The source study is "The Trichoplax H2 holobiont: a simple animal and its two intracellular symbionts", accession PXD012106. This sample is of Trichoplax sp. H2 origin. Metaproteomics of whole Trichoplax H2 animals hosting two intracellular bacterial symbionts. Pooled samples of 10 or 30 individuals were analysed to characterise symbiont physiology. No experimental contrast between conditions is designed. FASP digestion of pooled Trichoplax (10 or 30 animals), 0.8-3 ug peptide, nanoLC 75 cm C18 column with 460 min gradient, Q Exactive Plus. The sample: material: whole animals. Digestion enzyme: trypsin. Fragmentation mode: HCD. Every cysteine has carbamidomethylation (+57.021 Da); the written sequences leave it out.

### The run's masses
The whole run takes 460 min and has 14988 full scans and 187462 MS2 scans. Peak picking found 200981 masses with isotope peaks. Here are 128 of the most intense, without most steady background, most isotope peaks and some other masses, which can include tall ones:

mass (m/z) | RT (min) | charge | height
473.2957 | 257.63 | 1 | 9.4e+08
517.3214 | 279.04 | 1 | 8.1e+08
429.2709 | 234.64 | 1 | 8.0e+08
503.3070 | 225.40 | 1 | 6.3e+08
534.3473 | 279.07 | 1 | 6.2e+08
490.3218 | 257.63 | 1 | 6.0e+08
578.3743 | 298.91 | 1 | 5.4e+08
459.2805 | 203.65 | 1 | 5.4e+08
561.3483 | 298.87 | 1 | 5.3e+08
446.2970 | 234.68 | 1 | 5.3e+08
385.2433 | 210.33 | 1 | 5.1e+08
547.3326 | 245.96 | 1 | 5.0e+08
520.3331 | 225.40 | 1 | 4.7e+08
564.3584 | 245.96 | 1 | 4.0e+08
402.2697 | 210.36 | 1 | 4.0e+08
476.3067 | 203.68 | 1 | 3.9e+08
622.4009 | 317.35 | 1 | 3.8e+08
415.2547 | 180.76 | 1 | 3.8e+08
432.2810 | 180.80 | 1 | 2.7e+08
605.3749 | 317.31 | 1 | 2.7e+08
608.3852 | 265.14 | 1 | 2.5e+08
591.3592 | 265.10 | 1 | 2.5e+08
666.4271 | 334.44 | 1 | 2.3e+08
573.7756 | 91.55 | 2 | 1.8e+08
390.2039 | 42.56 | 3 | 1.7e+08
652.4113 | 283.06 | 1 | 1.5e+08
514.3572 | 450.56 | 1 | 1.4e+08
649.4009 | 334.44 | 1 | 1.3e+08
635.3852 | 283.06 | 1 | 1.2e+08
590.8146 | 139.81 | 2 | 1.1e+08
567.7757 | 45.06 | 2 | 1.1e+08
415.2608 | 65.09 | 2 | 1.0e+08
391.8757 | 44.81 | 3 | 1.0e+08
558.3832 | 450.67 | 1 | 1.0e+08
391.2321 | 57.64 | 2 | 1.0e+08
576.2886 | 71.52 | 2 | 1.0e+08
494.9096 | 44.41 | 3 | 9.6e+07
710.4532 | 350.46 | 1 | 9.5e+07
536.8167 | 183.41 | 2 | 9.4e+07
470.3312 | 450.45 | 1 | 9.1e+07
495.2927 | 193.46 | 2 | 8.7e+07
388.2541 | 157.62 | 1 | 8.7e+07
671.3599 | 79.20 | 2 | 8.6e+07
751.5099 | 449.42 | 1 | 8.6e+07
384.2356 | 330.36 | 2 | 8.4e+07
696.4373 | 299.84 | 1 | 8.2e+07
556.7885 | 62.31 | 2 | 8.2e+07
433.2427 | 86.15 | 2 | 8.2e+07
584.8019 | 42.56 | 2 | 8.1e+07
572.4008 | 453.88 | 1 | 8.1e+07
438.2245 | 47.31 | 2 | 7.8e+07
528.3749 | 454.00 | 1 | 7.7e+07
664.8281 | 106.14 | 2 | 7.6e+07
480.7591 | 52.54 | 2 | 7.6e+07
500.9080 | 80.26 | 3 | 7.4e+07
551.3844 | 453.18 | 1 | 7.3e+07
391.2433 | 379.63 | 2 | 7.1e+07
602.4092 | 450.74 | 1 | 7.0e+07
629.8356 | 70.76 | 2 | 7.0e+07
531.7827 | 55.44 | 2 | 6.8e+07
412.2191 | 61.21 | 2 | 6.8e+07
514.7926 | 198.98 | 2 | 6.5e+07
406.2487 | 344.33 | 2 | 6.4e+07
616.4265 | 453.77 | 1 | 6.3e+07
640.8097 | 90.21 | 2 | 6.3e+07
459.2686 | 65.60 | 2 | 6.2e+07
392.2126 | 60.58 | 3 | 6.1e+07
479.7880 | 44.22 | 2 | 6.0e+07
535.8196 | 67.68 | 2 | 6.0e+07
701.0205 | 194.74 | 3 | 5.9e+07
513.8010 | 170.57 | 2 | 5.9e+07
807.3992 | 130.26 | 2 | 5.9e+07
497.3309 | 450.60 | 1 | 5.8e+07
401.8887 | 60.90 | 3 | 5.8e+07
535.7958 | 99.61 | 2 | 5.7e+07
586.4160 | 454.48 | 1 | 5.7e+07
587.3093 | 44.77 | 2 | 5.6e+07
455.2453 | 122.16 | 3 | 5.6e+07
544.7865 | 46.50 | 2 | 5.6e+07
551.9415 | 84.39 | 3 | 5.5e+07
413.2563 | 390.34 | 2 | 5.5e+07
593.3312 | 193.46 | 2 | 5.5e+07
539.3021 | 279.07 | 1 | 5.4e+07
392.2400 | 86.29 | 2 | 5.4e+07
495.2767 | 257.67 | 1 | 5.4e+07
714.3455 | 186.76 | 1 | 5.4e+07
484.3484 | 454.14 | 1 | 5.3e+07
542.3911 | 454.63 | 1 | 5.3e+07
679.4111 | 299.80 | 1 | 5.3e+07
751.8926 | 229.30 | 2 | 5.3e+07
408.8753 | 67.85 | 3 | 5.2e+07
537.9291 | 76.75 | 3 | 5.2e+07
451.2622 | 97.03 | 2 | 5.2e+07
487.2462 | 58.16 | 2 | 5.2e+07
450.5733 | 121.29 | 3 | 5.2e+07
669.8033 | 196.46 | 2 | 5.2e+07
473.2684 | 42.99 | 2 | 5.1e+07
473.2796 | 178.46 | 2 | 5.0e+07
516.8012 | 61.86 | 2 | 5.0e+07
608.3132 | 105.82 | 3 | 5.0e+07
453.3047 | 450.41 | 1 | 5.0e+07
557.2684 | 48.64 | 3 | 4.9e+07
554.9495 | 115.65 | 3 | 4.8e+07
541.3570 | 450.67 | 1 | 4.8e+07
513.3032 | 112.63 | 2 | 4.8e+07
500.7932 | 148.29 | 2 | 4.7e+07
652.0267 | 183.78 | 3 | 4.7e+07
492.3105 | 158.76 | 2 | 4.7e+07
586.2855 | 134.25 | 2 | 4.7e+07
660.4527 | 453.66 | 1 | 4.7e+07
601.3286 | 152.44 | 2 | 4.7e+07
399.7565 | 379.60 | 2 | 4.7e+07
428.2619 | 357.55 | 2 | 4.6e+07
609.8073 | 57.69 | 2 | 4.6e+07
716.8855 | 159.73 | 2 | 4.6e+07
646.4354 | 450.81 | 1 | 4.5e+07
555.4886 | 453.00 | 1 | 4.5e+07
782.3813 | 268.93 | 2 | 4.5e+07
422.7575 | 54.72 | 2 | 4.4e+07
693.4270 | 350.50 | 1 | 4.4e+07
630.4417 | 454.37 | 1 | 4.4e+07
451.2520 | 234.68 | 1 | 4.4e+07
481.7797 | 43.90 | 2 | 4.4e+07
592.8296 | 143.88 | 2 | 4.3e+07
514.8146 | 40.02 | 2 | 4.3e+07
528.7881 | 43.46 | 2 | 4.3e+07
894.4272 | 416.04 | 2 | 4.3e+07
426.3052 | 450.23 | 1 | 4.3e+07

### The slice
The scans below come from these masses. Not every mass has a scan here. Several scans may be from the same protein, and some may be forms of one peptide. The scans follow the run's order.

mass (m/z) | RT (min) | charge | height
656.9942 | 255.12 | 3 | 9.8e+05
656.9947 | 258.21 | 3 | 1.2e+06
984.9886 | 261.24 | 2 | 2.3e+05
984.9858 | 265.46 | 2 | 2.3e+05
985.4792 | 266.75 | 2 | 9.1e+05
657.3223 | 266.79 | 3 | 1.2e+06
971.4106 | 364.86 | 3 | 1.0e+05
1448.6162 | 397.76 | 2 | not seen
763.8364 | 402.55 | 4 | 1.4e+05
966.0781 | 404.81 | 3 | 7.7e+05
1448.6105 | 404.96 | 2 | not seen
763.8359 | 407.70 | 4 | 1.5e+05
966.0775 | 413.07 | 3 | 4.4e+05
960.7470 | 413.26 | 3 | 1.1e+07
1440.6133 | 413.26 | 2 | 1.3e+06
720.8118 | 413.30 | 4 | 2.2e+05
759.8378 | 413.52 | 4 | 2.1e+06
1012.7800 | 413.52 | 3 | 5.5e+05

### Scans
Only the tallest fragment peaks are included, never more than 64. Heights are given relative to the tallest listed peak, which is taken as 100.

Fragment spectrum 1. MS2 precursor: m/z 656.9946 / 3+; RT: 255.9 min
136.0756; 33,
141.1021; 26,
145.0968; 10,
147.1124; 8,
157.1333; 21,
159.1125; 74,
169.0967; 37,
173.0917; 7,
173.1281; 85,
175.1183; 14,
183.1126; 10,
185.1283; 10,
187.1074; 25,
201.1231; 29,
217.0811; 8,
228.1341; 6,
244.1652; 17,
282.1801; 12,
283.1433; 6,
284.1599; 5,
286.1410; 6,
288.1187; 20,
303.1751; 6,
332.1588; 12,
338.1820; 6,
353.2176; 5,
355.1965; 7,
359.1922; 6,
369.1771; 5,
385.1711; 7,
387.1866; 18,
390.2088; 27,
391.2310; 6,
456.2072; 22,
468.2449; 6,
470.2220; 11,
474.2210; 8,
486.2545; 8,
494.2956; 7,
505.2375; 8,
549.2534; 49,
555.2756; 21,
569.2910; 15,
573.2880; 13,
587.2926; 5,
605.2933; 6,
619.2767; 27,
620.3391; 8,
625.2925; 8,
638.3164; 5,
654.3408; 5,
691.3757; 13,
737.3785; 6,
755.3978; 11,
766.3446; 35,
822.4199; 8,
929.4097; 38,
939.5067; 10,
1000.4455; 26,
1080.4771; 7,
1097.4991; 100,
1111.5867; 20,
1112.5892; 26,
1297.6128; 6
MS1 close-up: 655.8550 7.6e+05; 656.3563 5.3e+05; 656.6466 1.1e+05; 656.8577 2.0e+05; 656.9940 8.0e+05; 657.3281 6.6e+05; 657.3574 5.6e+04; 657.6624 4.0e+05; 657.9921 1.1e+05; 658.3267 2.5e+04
Potential peptides:
* SVTDAVVTVPAYFNDSQR, 0.99
Protein: Heat shock cognate protein 70 (TRIADDRAFT_38294, B3S8M5, Trichoplax adhaerens)
Peak identities: 136.08 Y immonium, 159.11 a2, 169.10 b2-H2O, 173.13 int. VT-CO, 175.12 y1, 183.11 int. VT-H2O, 187.11 b2, 201.12 int. VT, 217.08 int. TD, 286.14 int. DAV, 288.12 int. TDA, 303.18 y2, 332.16 int. PAY, 385.17 b4-H2O, 387.19 int. VTDA, 390.21 y3, 456.21 b5-H2O, 474.22 b5, 505.24 y4, 549.25 y9^2, 555.28 b6-H2O, 573.29 b6, 619.28 y5, 654.34 b7-H2O, 755.40 b8-H2O, 766.34 y6, 929.41 y7, 1000.45 y8, 1080.48 y9-NH3, 1097.50 y9, 1297.61 y11

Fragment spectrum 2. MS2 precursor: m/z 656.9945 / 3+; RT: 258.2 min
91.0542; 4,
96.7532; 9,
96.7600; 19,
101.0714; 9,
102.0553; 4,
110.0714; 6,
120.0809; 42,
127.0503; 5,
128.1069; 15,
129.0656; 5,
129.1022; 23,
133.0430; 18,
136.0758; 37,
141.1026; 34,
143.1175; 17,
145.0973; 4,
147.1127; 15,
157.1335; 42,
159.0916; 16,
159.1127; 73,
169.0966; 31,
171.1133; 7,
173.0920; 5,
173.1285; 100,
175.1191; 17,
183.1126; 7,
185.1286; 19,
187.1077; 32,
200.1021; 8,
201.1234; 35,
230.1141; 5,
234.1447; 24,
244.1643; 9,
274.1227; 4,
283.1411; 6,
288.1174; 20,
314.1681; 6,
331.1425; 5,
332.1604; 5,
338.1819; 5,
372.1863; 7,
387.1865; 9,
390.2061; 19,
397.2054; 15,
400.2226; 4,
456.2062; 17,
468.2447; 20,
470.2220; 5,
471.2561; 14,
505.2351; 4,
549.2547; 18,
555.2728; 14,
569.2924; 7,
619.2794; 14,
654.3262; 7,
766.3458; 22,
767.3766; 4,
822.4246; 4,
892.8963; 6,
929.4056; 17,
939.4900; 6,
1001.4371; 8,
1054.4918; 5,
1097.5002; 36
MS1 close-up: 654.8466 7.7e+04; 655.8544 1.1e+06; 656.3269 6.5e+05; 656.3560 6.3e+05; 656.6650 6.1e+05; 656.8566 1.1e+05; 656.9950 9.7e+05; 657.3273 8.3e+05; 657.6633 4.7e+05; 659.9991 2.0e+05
The same precursor as scan 1, but 2 min later. Recurring here: that scan's y1, y3, y4, y5, y6, y7, y9 and y9^2.
Potential peptides:
* SVTDAVVTVPAYFNDSQR, 0.90
Protein: Heat shock cognate protein 70 (TRIADDRAFT_38294, B3S8M5, Trichoplax adhaerens)
Peak identities: 101.07 Q immonium, 120.08 F immonium, 136.08 Y immonium, 159.11 a2, 169.10 b2-H2O, 175.12 y1, 187.11 b2, 288.12 int. TDA, 332.16 int. PAY, 387.19 int. VTDA, 390.21 y3, 456.21 b5-H2O, 505.24 y4, 549.25 y9^2, 555.27 b6-H2O, 619.28 y5, 766.35 y6, 929.41 y7, 1097.50 y9

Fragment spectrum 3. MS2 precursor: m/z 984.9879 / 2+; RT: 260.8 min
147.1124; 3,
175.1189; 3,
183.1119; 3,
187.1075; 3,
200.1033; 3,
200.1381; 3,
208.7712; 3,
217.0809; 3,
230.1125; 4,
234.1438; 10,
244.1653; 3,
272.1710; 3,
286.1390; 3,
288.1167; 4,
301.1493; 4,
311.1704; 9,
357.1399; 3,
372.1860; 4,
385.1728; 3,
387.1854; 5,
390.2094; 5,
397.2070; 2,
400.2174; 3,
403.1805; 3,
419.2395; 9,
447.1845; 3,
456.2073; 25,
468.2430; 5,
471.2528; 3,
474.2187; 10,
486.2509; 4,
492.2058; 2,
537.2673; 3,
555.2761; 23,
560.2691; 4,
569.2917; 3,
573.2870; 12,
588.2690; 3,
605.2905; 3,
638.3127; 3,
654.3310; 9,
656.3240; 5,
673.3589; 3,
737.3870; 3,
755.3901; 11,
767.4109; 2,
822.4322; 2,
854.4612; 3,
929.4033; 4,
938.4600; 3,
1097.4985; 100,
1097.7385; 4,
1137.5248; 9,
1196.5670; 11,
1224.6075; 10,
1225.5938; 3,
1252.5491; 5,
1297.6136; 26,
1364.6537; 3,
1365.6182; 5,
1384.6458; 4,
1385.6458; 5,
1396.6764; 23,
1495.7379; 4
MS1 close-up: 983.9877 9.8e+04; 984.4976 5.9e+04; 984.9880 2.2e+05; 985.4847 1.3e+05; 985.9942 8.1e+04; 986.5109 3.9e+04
Same neutral mass as scan 2, in a different charge state, but 3 min later. The peaks in common include that scan's b2, y1, y3, y7 and y9.
Potential peptides:
* SVTDAVVTVPAYFNDSQR, 0.99
Protein: Heat shock cognate protein 70 (TRIADDRAFT_38294, B3S8M5, Trichoplax adhaerens)
Peak identities: 175.12 y1, 187.11 b2, 217.08 int. TD, 286.14 int. DAV, 288.12 int. TDA, 385.17 b4-H2O, 387.19 int. VTDA, 390.21 y3, 403.18 b4, 456.21 b5-H2O, 474.22 b5, 555.28 b6-H2O, 573.29 b6, 755.39 b8-H2O, 854.46 b9-H2O, 929.40 y7, 1097.50 y9, 1196.57 y10, 1297.61 y11, 1396.68 y12, 1495.74 y13

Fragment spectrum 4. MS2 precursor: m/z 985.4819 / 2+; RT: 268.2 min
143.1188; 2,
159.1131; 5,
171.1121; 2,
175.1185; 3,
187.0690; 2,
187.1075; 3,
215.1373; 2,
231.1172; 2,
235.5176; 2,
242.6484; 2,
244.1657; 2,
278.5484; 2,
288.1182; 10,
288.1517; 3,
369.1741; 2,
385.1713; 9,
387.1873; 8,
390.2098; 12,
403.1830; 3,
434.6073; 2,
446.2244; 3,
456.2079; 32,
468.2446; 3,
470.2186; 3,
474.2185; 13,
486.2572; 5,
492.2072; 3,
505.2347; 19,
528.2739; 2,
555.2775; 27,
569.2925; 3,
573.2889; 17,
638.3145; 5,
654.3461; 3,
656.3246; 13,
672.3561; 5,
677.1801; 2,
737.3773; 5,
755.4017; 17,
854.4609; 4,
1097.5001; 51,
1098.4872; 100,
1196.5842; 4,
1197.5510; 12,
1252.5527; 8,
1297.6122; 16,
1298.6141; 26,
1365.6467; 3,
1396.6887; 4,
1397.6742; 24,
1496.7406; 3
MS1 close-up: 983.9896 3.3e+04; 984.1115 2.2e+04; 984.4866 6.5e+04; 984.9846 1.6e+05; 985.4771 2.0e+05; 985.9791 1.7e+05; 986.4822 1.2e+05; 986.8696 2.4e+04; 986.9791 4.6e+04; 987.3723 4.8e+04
Against scan 1, the neutral mass is about 0.99 Da heavier. The peaks in common include that scan's b2, b5, b6, y1, y3 and y4. Moved by the same mass: scan 1's y9 to 1098.49, y11 to 1298.61.
Potential peptides:
* SVTDAVVTVPAYFN(+0.98)DSQR, 0.95
Protein: Heat shock cognate protein 70 (TRIADDRAFT_38294, B3S8M5, Trichoplax adhaerens)
Peak identities: 143.12 int. AV-CO, 159.11 a2, 171.11 int. AV, 175.12 y1, 187.11 b2, 288.12 int. TDA, 288.15 b3, 385.17 b4-H2O, 387.19 int. VTDA, 390.21 y3, 403.18 b4, 446.22 a5, 456.21 b5-H2O, 474.22 b5, 505.23 y4, 555.28 b6-H2O, 573.29 b6, 654.35 b7-H2O, 672.36 b7, 755.40 b8-H2O, 854.46 b9-H2O, 1098.49 y9, 1197.55 y10, 1298.61 y11, 1397.67 y12, 1496.74 y13

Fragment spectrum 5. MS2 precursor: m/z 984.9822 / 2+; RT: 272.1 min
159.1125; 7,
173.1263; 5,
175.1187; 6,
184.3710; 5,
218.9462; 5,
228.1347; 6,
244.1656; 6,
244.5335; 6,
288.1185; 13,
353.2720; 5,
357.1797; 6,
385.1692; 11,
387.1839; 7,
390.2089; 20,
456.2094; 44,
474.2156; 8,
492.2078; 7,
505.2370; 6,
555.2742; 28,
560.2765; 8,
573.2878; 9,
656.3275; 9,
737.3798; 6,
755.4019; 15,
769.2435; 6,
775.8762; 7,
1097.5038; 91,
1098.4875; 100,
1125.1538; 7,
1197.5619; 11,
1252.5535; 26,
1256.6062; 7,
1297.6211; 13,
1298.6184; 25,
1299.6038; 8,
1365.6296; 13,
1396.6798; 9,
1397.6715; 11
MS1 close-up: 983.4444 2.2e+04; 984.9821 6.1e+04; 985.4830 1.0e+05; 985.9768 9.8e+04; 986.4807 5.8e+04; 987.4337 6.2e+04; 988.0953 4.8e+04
Same precursor as scan 3, but 11 min later. Shared peaks include scan 3's b5, b6, y1, y3, y9, y11 and y12.
Potential peptides:
* SVTDAVVTVPAYFNDSQR, 0.90
Protein: Heat shock cognate protein 70 (TRIADDRAFT_38294, B3S8M5, Trichoplax adhaerens)
Peak identities: 159.11 a2, 175.12 y1, 288.12 int. TDA, 385.17 b4-H2O, 387.18 int. VTDA, 390.21 y3, 456.21 b5-H2O, 474.22 b5, 505.24 y4, 555.27 b6-H2O, 573.29 b6, 755.40 b8-H2O, 1097.50 y9, 1297.62 y11, 1396.68 y12, 1397.67 y12 13C

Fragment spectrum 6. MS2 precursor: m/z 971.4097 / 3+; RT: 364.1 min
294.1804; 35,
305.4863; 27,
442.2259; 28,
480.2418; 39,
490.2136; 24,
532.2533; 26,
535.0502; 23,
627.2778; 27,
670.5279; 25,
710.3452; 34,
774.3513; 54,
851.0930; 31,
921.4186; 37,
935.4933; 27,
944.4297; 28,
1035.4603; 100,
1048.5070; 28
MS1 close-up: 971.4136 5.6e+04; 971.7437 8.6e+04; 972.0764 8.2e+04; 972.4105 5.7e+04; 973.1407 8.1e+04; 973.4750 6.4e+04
Potential peptides:
* STAGDTHLGGEDFDNNM(+15.99)VNFFM(+15.99)GEFK, 0.60
* something else, 0.40
Protein: Heat shock cognate protein 70 (TRIADDRAFT_38294, B3S8M5, Trichoplax adhaerens), if the peptide is right
Peak identities: 294.18 y2, 480.24 y4, 627.28 y5, 710.35 y6-CH4SO, 774.35 y6, 921.42 y7, 1035.46 y8

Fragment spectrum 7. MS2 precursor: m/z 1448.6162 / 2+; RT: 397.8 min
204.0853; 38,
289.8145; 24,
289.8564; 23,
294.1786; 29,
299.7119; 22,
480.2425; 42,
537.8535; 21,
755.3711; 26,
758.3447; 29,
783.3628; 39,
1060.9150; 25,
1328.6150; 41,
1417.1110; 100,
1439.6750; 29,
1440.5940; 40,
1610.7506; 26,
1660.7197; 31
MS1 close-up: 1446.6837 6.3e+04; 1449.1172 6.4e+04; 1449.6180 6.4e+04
Potential peptides:
* STAGDTHLGGEDFDNNM(+15.99)VNFFMGEFK, 0.55
* something else, 0.45
Protein: Heat shock cognate protein 70 (TRIADDRAFT_38294, B3S8M5, Trichoplax adhaerens), if the peptide is right
Peak identities: 294.18 y2, 480.24 y4, 755.37 a8, 758.34 y6, 783.36 b8, 1060.92 b20-H2O^2

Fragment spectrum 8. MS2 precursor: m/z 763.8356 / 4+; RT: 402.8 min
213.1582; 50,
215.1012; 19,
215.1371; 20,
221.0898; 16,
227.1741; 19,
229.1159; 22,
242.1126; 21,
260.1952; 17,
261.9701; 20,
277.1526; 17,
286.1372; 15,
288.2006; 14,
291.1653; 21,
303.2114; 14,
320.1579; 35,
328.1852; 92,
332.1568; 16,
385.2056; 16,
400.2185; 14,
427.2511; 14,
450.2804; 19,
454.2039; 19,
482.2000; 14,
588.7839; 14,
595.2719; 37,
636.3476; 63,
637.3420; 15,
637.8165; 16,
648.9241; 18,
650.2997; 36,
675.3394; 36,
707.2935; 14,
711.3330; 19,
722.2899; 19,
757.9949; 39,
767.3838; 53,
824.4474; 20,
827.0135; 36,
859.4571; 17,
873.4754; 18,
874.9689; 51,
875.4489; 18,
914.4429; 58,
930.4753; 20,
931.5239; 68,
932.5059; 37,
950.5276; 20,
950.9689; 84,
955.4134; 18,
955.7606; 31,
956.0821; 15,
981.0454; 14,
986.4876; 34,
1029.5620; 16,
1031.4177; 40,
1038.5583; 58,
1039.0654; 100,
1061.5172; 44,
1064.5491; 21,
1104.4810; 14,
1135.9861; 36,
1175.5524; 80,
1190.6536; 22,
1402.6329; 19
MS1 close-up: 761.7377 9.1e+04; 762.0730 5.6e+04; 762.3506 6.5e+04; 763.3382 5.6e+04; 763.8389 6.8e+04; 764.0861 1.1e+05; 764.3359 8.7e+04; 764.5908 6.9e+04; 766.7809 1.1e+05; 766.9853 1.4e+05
Potential peptides:
* STAGDTHLGGEDFDNNM(+15.99)VNFFMGEFKR, 0.90
Protein: Heat shock cognate protein 70 (TRIADDRAFT_38294, B3S8M5, Trichoplax adhaerens)
Peak identities: 242.11 b3-H2O, 303.21 y2, 450.28 y3, 636.35 y5, 637.82 y10^2, 711.33 y11^2, 767.38 y6, 914.44 y7, 955.41 y25^3, 1061.52 y8, 1175.55 y9

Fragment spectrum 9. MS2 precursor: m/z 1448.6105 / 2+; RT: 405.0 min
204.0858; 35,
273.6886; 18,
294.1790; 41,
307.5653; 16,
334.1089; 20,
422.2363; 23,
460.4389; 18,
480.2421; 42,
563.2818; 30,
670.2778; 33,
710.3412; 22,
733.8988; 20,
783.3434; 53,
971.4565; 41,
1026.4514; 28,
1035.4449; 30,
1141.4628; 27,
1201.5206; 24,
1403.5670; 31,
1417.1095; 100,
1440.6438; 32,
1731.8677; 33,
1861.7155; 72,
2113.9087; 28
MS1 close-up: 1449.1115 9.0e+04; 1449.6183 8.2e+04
Potential peptides:
* STAGDTHLGGEDFDNNMVNFFM(+15.99)GEFK, 0.85
* STAGDTHLGGEDFDNNM(+15.99)VNFFMGEFK, 0.05
Protein: Heat shock cognate protein 70 (TRIADDRAFT_38294, B3S8M5, Trichoplax adhaerens)
Peak identities (top candidate): 294.18 y2, 480.24 y4, 563.28 y5-CH4SO, 670.28 b7, 710.34 y6-CH4SO, 783.34 b8, 971.46 y8-CH4SO, 1026.45 b11, 1035.44 y8, 1141.46 b12, 1403.57 b14

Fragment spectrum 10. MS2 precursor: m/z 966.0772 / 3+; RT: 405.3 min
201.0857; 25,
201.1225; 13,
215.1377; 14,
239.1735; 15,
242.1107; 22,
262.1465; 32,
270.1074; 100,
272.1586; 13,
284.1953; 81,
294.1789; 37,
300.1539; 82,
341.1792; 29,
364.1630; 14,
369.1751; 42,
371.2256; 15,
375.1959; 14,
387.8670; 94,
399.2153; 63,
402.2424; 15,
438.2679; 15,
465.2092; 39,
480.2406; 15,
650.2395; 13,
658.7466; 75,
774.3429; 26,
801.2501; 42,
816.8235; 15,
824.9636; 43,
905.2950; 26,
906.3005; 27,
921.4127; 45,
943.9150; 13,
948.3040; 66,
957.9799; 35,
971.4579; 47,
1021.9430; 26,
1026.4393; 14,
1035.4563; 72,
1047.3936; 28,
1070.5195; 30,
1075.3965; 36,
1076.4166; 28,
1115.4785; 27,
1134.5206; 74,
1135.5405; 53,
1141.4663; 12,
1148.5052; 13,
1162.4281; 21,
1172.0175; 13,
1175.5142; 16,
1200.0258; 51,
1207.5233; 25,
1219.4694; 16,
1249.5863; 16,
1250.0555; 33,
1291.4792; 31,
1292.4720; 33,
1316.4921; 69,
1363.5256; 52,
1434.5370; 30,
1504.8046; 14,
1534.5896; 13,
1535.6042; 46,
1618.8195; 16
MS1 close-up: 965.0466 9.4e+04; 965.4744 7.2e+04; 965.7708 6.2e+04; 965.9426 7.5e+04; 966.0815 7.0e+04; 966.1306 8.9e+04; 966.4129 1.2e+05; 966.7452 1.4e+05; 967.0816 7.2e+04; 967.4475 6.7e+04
The same neutral mass as scan 9, in a different charge state and at about the same time. Recurring here: that scan's b11, b12, y2, y4 and y8.
Potential peptides:
* STAGDTHLGGEDFDNNMVNFFM(+15.99)GEFK, 0.90
Protein: Heat shock cognate protein 70 (TRIADDRAFT_38294, B3S8M5, Trichoplax adhaerens)
Peak identities: 242.11 b3-H2O, 294.18 y2, 480.24 y4, 774.34 y6, 921.41 y7, 971.46 y8-CH4SO, 1026.44 b11, 1035.46 y8, 1070.52 y9-CH4SO, 1134.52 y9, 1141.47 b12

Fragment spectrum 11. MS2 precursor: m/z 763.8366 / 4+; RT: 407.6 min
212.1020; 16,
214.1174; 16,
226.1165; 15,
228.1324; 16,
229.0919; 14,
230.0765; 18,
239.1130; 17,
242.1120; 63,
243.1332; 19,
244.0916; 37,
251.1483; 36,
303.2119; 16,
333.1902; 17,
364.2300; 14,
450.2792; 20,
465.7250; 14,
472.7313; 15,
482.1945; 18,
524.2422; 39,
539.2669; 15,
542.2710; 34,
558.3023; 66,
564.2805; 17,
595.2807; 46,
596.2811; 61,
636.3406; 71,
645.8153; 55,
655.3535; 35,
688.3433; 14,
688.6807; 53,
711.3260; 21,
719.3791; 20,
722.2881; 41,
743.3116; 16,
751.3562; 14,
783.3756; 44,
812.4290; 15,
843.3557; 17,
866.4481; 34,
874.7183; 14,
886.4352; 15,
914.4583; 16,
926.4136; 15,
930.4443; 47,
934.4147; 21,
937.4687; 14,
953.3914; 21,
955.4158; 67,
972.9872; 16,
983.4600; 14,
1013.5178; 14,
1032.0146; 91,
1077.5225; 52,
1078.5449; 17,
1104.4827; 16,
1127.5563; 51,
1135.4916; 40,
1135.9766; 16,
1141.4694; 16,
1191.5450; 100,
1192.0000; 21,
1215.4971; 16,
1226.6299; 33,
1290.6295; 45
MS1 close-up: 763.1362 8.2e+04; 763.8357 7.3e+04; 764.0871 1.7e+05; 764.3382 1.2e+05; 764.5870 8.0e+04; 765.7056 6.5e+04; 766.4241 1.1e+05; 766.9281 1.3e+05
The same precursor as scan 8, but 5 min later. A modification may sit on another residue here, which would move the fragments between the two sites. Recurring here: that scan's y2, y3, y5, y11^2 and y25^3.
Potential peptides:
* STAGDTHLGGEDFDNNMVNFFM(+15.99)GEFKR, 0.90
Protein: Heat shock cognate protein 70 (TRIADDRAFT_38294, B3S8M5, Trichoplax adhaerens)
Peak identities: 228.13 int. LGG, 242.11 b3-H2O, 244.09 int. AGD, 303.21 y2, 450.28 y3, 465.73 y7^2, 539.27 y8^2, 564.28 y9-CH4SO^2, 596.28 y9^2, 636.34 y5, 645.82 y10^2, 711.33 y11^2, 719.38 y6-CH4SO, 783.38 y6, 866.45 y7-CH4SO, 930.44 y7, 955.42 y25^3, 1013.52 y8-CH4SO, 1077.52 y8, 1127.56 y9-CH4SO, 1135.49 b21^2, 1141.47 b12, 1191.55 y9, 1192.00 y20^2, 1226.63 y10-CH4SO, 1290.63 y10

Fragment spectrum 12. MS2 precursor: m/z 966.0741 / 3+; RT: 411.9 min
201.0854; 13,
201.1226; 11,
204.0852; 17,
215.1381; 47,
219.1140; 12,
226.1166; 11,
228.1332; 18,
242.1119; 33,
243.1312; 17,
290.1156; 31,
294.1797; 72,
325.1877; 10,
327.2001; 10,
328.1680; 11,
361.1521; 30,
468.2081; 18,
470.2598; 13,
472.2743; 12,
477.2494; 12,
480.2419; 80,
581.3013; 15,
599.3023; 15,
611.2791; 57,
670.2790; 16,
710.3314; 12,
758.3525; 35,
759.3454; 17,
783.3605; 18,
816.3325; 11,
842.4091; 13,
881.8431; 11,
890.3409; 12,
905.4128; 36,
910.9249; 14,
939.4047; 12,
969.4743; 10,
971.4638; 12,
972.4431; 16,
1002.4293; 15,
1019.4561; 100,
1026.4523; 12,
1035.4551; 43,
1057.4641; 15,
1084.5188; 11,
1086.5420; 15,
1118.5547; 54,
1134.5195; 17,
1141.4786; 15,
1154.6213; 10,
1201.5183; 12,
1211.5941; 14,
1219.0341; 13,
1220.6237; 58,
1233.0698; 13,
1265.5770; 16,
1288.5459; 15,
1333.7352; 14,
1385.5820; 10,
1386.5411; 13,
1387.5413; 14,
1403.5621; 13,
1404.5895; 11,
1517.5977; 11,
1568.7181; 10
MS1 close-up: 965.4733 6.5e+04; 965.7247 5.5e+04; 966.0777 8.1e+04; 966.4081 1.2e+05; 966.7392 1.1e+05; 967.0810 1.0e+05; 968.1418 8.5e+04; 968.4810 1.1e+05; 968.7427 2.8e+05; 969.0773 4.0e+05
Same neutral mass as scan 9, in a different charge state, but 7 min later. A modification may sit on another residue here, which would move the fragments between the two sites. Recurring here: that scan's b7, b8, b11, b12, b14, y2 and y4.
Potential peptides:
* STAGDTHLGGEDFDNNM(+15.99)VNFFMGEFK, 0.99
Protein: Heat shock cognate protein 70 (TRIADDRAFT_38294, B3S8M5, Trichoplax adhaerens)
Peak identities: 228.13 int. LGG, 242.11 b3-H2O, 294.18 y2, 361.15 int. NM(+15.99)V, 480.24 y4, 611.28 y5, 670.28 b7, 758.35 y6, 783.36 b8, 816.33 b16^2, 905.41 y7, 1002.43 y8-NH3, 1019.46 y8, 1026.45 b11, 1118.55 y9, 1141.48 b12, 1265.58 y10, 1288.55 b13, 1385.58 b14-H2O, 1403.56 b14, 1517.60 b15

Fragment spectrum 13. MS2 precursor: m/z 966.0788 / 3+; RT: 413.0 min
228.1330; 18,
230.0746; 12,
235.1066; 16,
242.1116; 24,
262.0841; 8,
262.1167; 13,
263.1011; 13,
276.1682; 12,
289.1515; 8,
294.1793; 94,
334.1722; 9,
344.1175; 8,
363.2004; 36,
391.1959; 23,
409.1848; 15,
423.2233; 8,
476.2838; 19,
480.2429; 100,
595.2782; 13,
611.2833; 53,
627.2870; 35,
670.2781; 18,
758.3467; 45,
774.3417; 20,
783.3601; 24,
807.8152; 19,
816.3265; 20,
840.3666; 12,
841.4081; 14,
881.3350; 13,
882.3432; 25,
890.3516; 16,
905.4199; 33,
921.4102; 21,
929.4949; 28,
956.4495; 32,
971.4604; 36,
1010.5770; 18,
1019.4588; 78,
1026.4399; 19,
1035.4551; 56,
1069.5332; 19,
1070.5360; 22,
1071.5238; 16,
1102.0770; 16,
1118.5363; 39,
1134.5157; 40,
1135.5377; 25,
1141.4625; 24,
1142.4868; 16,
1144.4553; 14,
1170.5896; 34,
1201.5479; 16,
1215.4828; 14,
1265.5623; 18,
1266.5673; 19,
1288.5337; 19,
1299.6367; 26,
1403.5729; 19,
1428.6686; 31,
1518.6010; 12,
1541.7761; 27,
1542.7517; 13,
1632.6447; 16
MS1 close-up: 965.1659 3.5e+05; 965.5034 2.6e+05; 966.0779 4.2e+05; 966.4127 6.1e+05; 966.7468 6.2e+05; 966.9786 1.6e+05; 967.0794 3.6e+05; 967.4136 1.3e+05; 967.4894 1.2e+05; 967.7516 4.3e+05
Same precursor as scan 10, but 8 min later. A modification may sit on another residue here, which would move the fragments between the two sites. Shared peaks include scan 10's b11, b12, y2 and y4.
Potential peptides:
* STAGDTHLGGEDFDNNM(+15.99)VNFFMGEFK, 0.85
* STAGDTHLGGEDFDNNMVNFFM(+15.99)GEFK, 0.10
Protein: Heat shock cognate protein 70 (TRIADDRAFT_38294, B3S8M5, Trichoplax adhaerens)
Peak identities (top candidate): 228.13 int. LGG, 230.07 int. DN, 235.11 int. DF-CO, 242.11 b3-H2O, 262.08 int. NM(+15.99), 262.12 int. NF, 263.10 int. DF, 276.17 y2-H2O, 294.18 y2, 344.12 int. DNN, 409.18 int. NFF, 423.22 y3, 480.24 y4, 611.28 y5, 670.28 b7, 758.35 y6, 783.36 b8, 807.82 b16-NH3^2, 816.33 b16^2, 840.37 b9, 881.34 b17-NH3^2, 905.42 y7, 1019.46 y8, 1026.44 b11, 1118.54 y9, 1141.46 b12, 1265.56 y10, 1266.57 y10 13C, 1288.53 b13, 1403.57 b14

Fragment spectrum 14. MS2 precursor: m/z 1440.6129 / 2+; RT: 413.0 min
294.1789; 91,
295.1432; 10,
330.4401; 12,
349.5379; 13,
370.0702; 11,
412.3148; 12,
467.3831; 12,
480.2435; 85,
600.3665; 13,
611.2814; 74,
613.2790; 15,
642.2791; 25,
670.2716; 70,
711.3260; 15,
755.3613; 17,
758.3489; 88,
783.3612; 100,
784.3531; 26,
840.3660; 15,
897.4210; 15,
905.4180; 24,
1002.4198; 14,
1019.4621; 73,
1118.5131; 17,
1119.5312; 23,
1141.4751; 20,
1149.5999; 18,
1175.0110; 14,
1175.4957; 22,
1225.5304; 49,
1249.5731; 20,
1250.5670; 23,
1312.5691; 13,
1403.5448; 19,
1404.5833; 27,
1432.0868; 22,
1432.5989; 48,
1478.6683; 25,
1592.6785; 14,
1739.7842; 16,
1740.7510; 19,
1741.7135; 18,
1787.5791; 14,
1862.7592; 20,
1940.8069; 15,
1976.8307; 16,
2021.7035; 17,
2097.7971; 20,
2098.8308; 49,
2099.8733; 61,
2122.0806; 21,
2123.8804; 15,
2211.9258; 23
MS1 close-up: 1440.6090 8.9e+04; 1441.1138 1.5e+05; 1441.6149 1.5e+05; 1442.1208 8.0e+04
Relative to scan 12, the neutral mass is about 15.99 Da lighter. Shared peaks include that scan's b12, b14, y2, y4, y5, y6, y7 and y8. Shifted by that mass: that scan's y10 to 1249.57.
Potential peptides:
* STAGDTHLGGEDFDNNMVNFFMGEFK, 0.99
Protein: Heat shock cognate protein 70 (TRIADDRAFT_38294, B3S8M5, Trichoplax adhaerens)
Peak identities: 294.18 y2, 295.14 int. FF, 480.24 y4, 611.28 y5, 642.28 a7, 670.27 b7, 755.36 a8, 758.35 y6, 783.36 b8, 840.37 b9, 905.42 y7, 1002.42 y8-NH3, 1019.46 y8, 1118.51 y9, 1141.48 b12, 1249.57 y10, 1250.57 y10 13C, 1403.54 b14, 1432.09 parent-NH3^2, 1432.60 parent-NH3^2 13C, 1592.68 y13

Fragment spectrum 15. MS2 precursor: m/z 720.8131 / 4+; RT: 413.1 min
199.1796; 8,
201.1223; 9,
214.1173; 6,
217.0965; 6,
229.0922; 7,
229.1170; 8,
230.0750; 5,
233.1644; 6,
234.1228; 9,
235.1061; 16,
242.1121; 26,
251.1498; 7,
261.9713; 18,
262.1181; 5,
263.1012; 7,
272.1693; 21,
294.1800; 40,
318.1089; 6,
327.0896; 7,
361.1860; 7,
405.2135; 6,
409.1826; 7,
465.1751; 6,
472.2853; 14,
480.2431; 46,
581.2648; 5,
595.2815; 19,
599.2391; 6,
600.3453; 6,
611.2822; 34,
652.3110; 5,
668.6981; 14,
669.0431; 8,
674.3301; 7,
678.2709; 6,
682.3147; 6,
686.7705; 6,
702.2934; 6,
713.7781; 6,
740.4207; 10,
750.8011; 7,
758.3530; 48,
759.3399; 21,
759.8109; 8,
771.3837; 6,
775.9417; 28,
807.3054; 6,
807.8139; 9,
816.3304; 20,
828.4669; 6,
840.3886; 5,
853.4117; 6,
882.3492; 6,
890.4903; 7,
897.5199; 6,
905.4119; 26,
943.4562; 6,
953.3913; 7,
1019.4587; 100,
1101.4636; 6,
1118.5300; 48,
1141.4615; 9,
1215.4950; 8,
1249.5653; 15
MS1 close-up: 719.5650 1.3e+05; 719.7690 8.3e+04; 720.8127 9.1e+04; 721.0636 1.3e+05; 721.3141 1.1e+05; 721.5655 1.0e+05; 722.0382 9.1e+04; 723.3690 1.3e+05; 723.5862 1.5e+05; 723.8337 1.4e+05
Same neutral mass as scan 14, in a different charge state and at about the same time. Recurring here: scan 14's y2, y4, y5, y6, y7, y8, y9 and y10.
Potential peptides:
* STAGDTHLGGEDFDNNMVNFFMGEFK, 0.90
Protein: Heat shock cognate protein 70 (TRIADDRAFT_38294, B3S8M5, Trichoplax adhaerens)
Peak identities: 214.12 int. VN, 229.09 int. NN, 230.08 int. DN, 234.12 int. NF-CO, 235.11 int. DF-CO, 242.11 b3-H2O, 251.15 int. HL, 262.12 int. NF, 263.10 int. DF, 294.18 y2, 318.11 int. MGE, 361.19 int. VNF, 405.21 y3-H2O, 409.18 int. NFF, 465.18 int. FMGE, 480.24 y4, 611.28 y5, 682.31 y11^2, 702.29 b14^2, 750.80 b15-NH3^2, 758.35 y6, 807.81 b16-NH3^2, 816.33 b16^2, 840.39 b9, 905.41 y7, 1019.46 y8, 1118.53 y9, 1141.46 b12, 1249.57 y10

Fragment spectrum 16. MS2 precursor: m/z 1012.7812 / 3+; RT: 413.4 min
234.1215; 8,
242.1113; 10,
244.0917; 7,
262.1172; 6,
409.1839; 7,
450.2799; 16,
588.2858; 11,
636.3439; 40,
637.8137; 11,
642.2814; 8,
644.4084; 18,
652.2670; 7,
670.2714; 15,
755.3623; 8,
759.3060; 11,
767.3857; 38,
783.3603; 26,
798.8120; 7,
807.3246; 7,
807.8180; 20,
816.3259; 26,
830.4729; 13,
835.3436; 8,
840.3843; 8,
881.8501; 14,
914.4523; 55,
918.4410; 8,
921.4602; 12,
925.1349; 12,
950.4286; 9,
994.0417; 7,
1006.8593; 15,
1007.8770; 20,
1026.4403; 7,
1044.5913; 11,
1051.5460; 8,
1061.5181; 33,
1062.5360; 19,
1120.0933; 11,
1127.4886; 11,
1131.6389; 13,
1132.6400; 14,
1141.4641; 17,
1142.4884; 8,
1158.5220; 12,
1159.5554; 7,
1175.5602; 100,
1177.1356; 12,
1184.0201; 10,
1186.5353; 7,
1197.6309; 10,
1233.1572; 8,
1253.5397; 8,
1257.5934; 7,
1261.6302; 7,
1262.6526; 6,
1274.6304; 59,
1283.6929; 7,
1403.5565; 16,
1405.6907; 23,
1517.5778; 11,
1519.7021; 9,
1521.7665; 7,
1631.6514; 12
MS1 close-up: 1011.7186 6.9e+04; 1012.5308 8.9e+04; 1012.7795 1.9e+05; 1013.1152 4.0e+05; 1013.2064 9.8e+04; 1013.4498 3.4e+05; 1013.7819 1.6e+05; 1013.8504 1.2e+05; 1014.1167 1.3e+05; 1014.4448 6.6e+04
Compared with scan 8, this peptide measures about 15.99 Da lighter. Shared peaks include that scan's y3, y5, y6, y7, y8, y9 and y10^2.
Potential peptides:
* STAGDTHLGGEDFDNNMVNFFMGEFKR, 0.99
Protein: Heat shock cognate protein 70 (TRIADDRAFT_38294, B3S8M5, Trichoplax adhaerens)
Peak identities: 234.12 int. NF-CO, 242.11 b3-H2O, 244.09 int. AGD, 262.12 int. NF, 409.18 int. NFF, 450.28 y3, 588.29 y9^2, 636.34 y5, 637.81 y10^2, 642.28 a7, 652.27 b7-H2O, 670.27 b7, 755.36 a8, 759.31 b15^2, 767.39 y6, 783.36 b8, 807.32 b16-H2O^2, 807.82 b16-NH3^2, 816.33 b16^2, 840.38 b9, 881.85 b17^2, 914.45 y7, 1026.44 b11, 1061.52 y8, 1127.49 y19^2, 1141.46 b12, 1158.52 y9-NH3, 1175.56 y9, 1184.02 y20^2, 1257.59 y10-NH3, 1274.63 y10, 1403.56 b14, 1405.69 y11, 1519.70 y12, 1631.65 b16

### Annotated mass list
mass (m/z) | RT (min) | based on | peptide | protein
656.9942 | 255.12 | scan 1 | SVTDAVVTVPAYFNDSQR | Heat shock cognate protein 70 (B3S8M5)
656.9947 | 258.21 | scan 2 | SVTDAVVTVPAYFNDSQR | Heat shock cognate protein 70 (B3S8M5)
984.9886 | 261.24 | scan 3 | SVTDAVVTVPAYFNDSQR | Heat shock cognate protein 70 (B3S8M5)
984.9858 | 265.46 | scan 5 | SVTDAVVTVPAYFNDSQR | Heat shock cognate protein 70 (B3S8M5)
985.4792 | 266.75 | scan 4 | SVTDAVVTVPAYFN(+0.98)DSQR | Heat shock cognate protein 70 (B3S8M5)
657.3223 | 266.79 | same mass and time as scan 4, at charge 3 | SVTDAVVTVPAYFN(+0.98)DSQR | Heat shock cognate protein 70 (B3S8M5)
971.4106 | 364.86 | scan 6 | STAGDTHLGGEDFDNNM(+15.99)VNFFM(+15.99)GEFK (uncertain) | Heat shock cognate protein 70 (B3S8M5), if the peptide is right
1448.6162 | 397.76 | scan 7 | STAGDTHLGGEDFDNNM(+15.99)VNFFMGEFK (uncertain) | Heat shock cognate protein 70 (B3S8M5), if the peptide is right
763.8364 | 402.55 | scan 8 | STAGDTHLGGEDFDNNM(+15.99)VNFFMGEFKR | Heat shock cognate protein 70 (B3S8M5)
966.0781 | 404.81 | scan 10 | STAGDTHLGGEDFDNNMVNFFM(+15.99)GEFK | Heat shock cognate protein 70 (B3S8M5)
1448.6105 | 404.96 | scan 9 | STAGDTHLGGEDFDNNMVNFFM(+15.99)GEFK (site uncertain) | Heat shock cognate protein 70 (B3S8M5)
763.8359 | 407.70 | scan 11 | STAGDTHLGGEDFDNNMVNFFM(+15.99)GEFKR | Heat shock cognate protein 70 (B3S8M5)
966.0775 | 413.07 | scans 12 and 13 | STAGDTHLGGEDFDNNM(+15.99)VNFFMGEFK | Heat shock cognate protein 70 (B3S8M5)
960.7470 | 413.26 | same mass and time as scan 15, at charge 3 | STAGDTHLGGEDFDNNMVNFFMGEFK | Heat shock cognate protein 70 (B3S8M5)
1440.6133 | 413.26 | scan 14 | STAGDTHLGGEDFDNNMVNFFMGEFK | Heat shock cognate protein 70 (B3S8M5)
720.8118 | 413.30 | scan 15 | STAGDTHLGGEDFDNNMVNFFMGEFK | Heat shock cognate protein 70 (B3S8M5)
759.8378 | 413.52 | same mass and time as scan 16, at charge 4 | STAGDTHLGGEDFDNNMVNFFMGEFKR | Heat shock cognate protein 70 (B3S8M5)
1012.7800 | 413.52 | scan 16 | STAGDTHLGGEDFDNNMVNFFMGEFKR | Heat shock cognate protein 70 (B3S8M5)

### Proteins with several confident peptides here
- Scans 1, 2, 3, 4, 5, 8, 9, 10, 11, 12, 13, 14, 15 and 16: 3 peptides of Heat shock cognate protein 70 (TRIADDRAFT_38294, B3S8M5, Trichoplax adhaerens). These scans cover residues 138-155 and 221-247 of its 659 residues. Scans 6 and 7 may belong here too.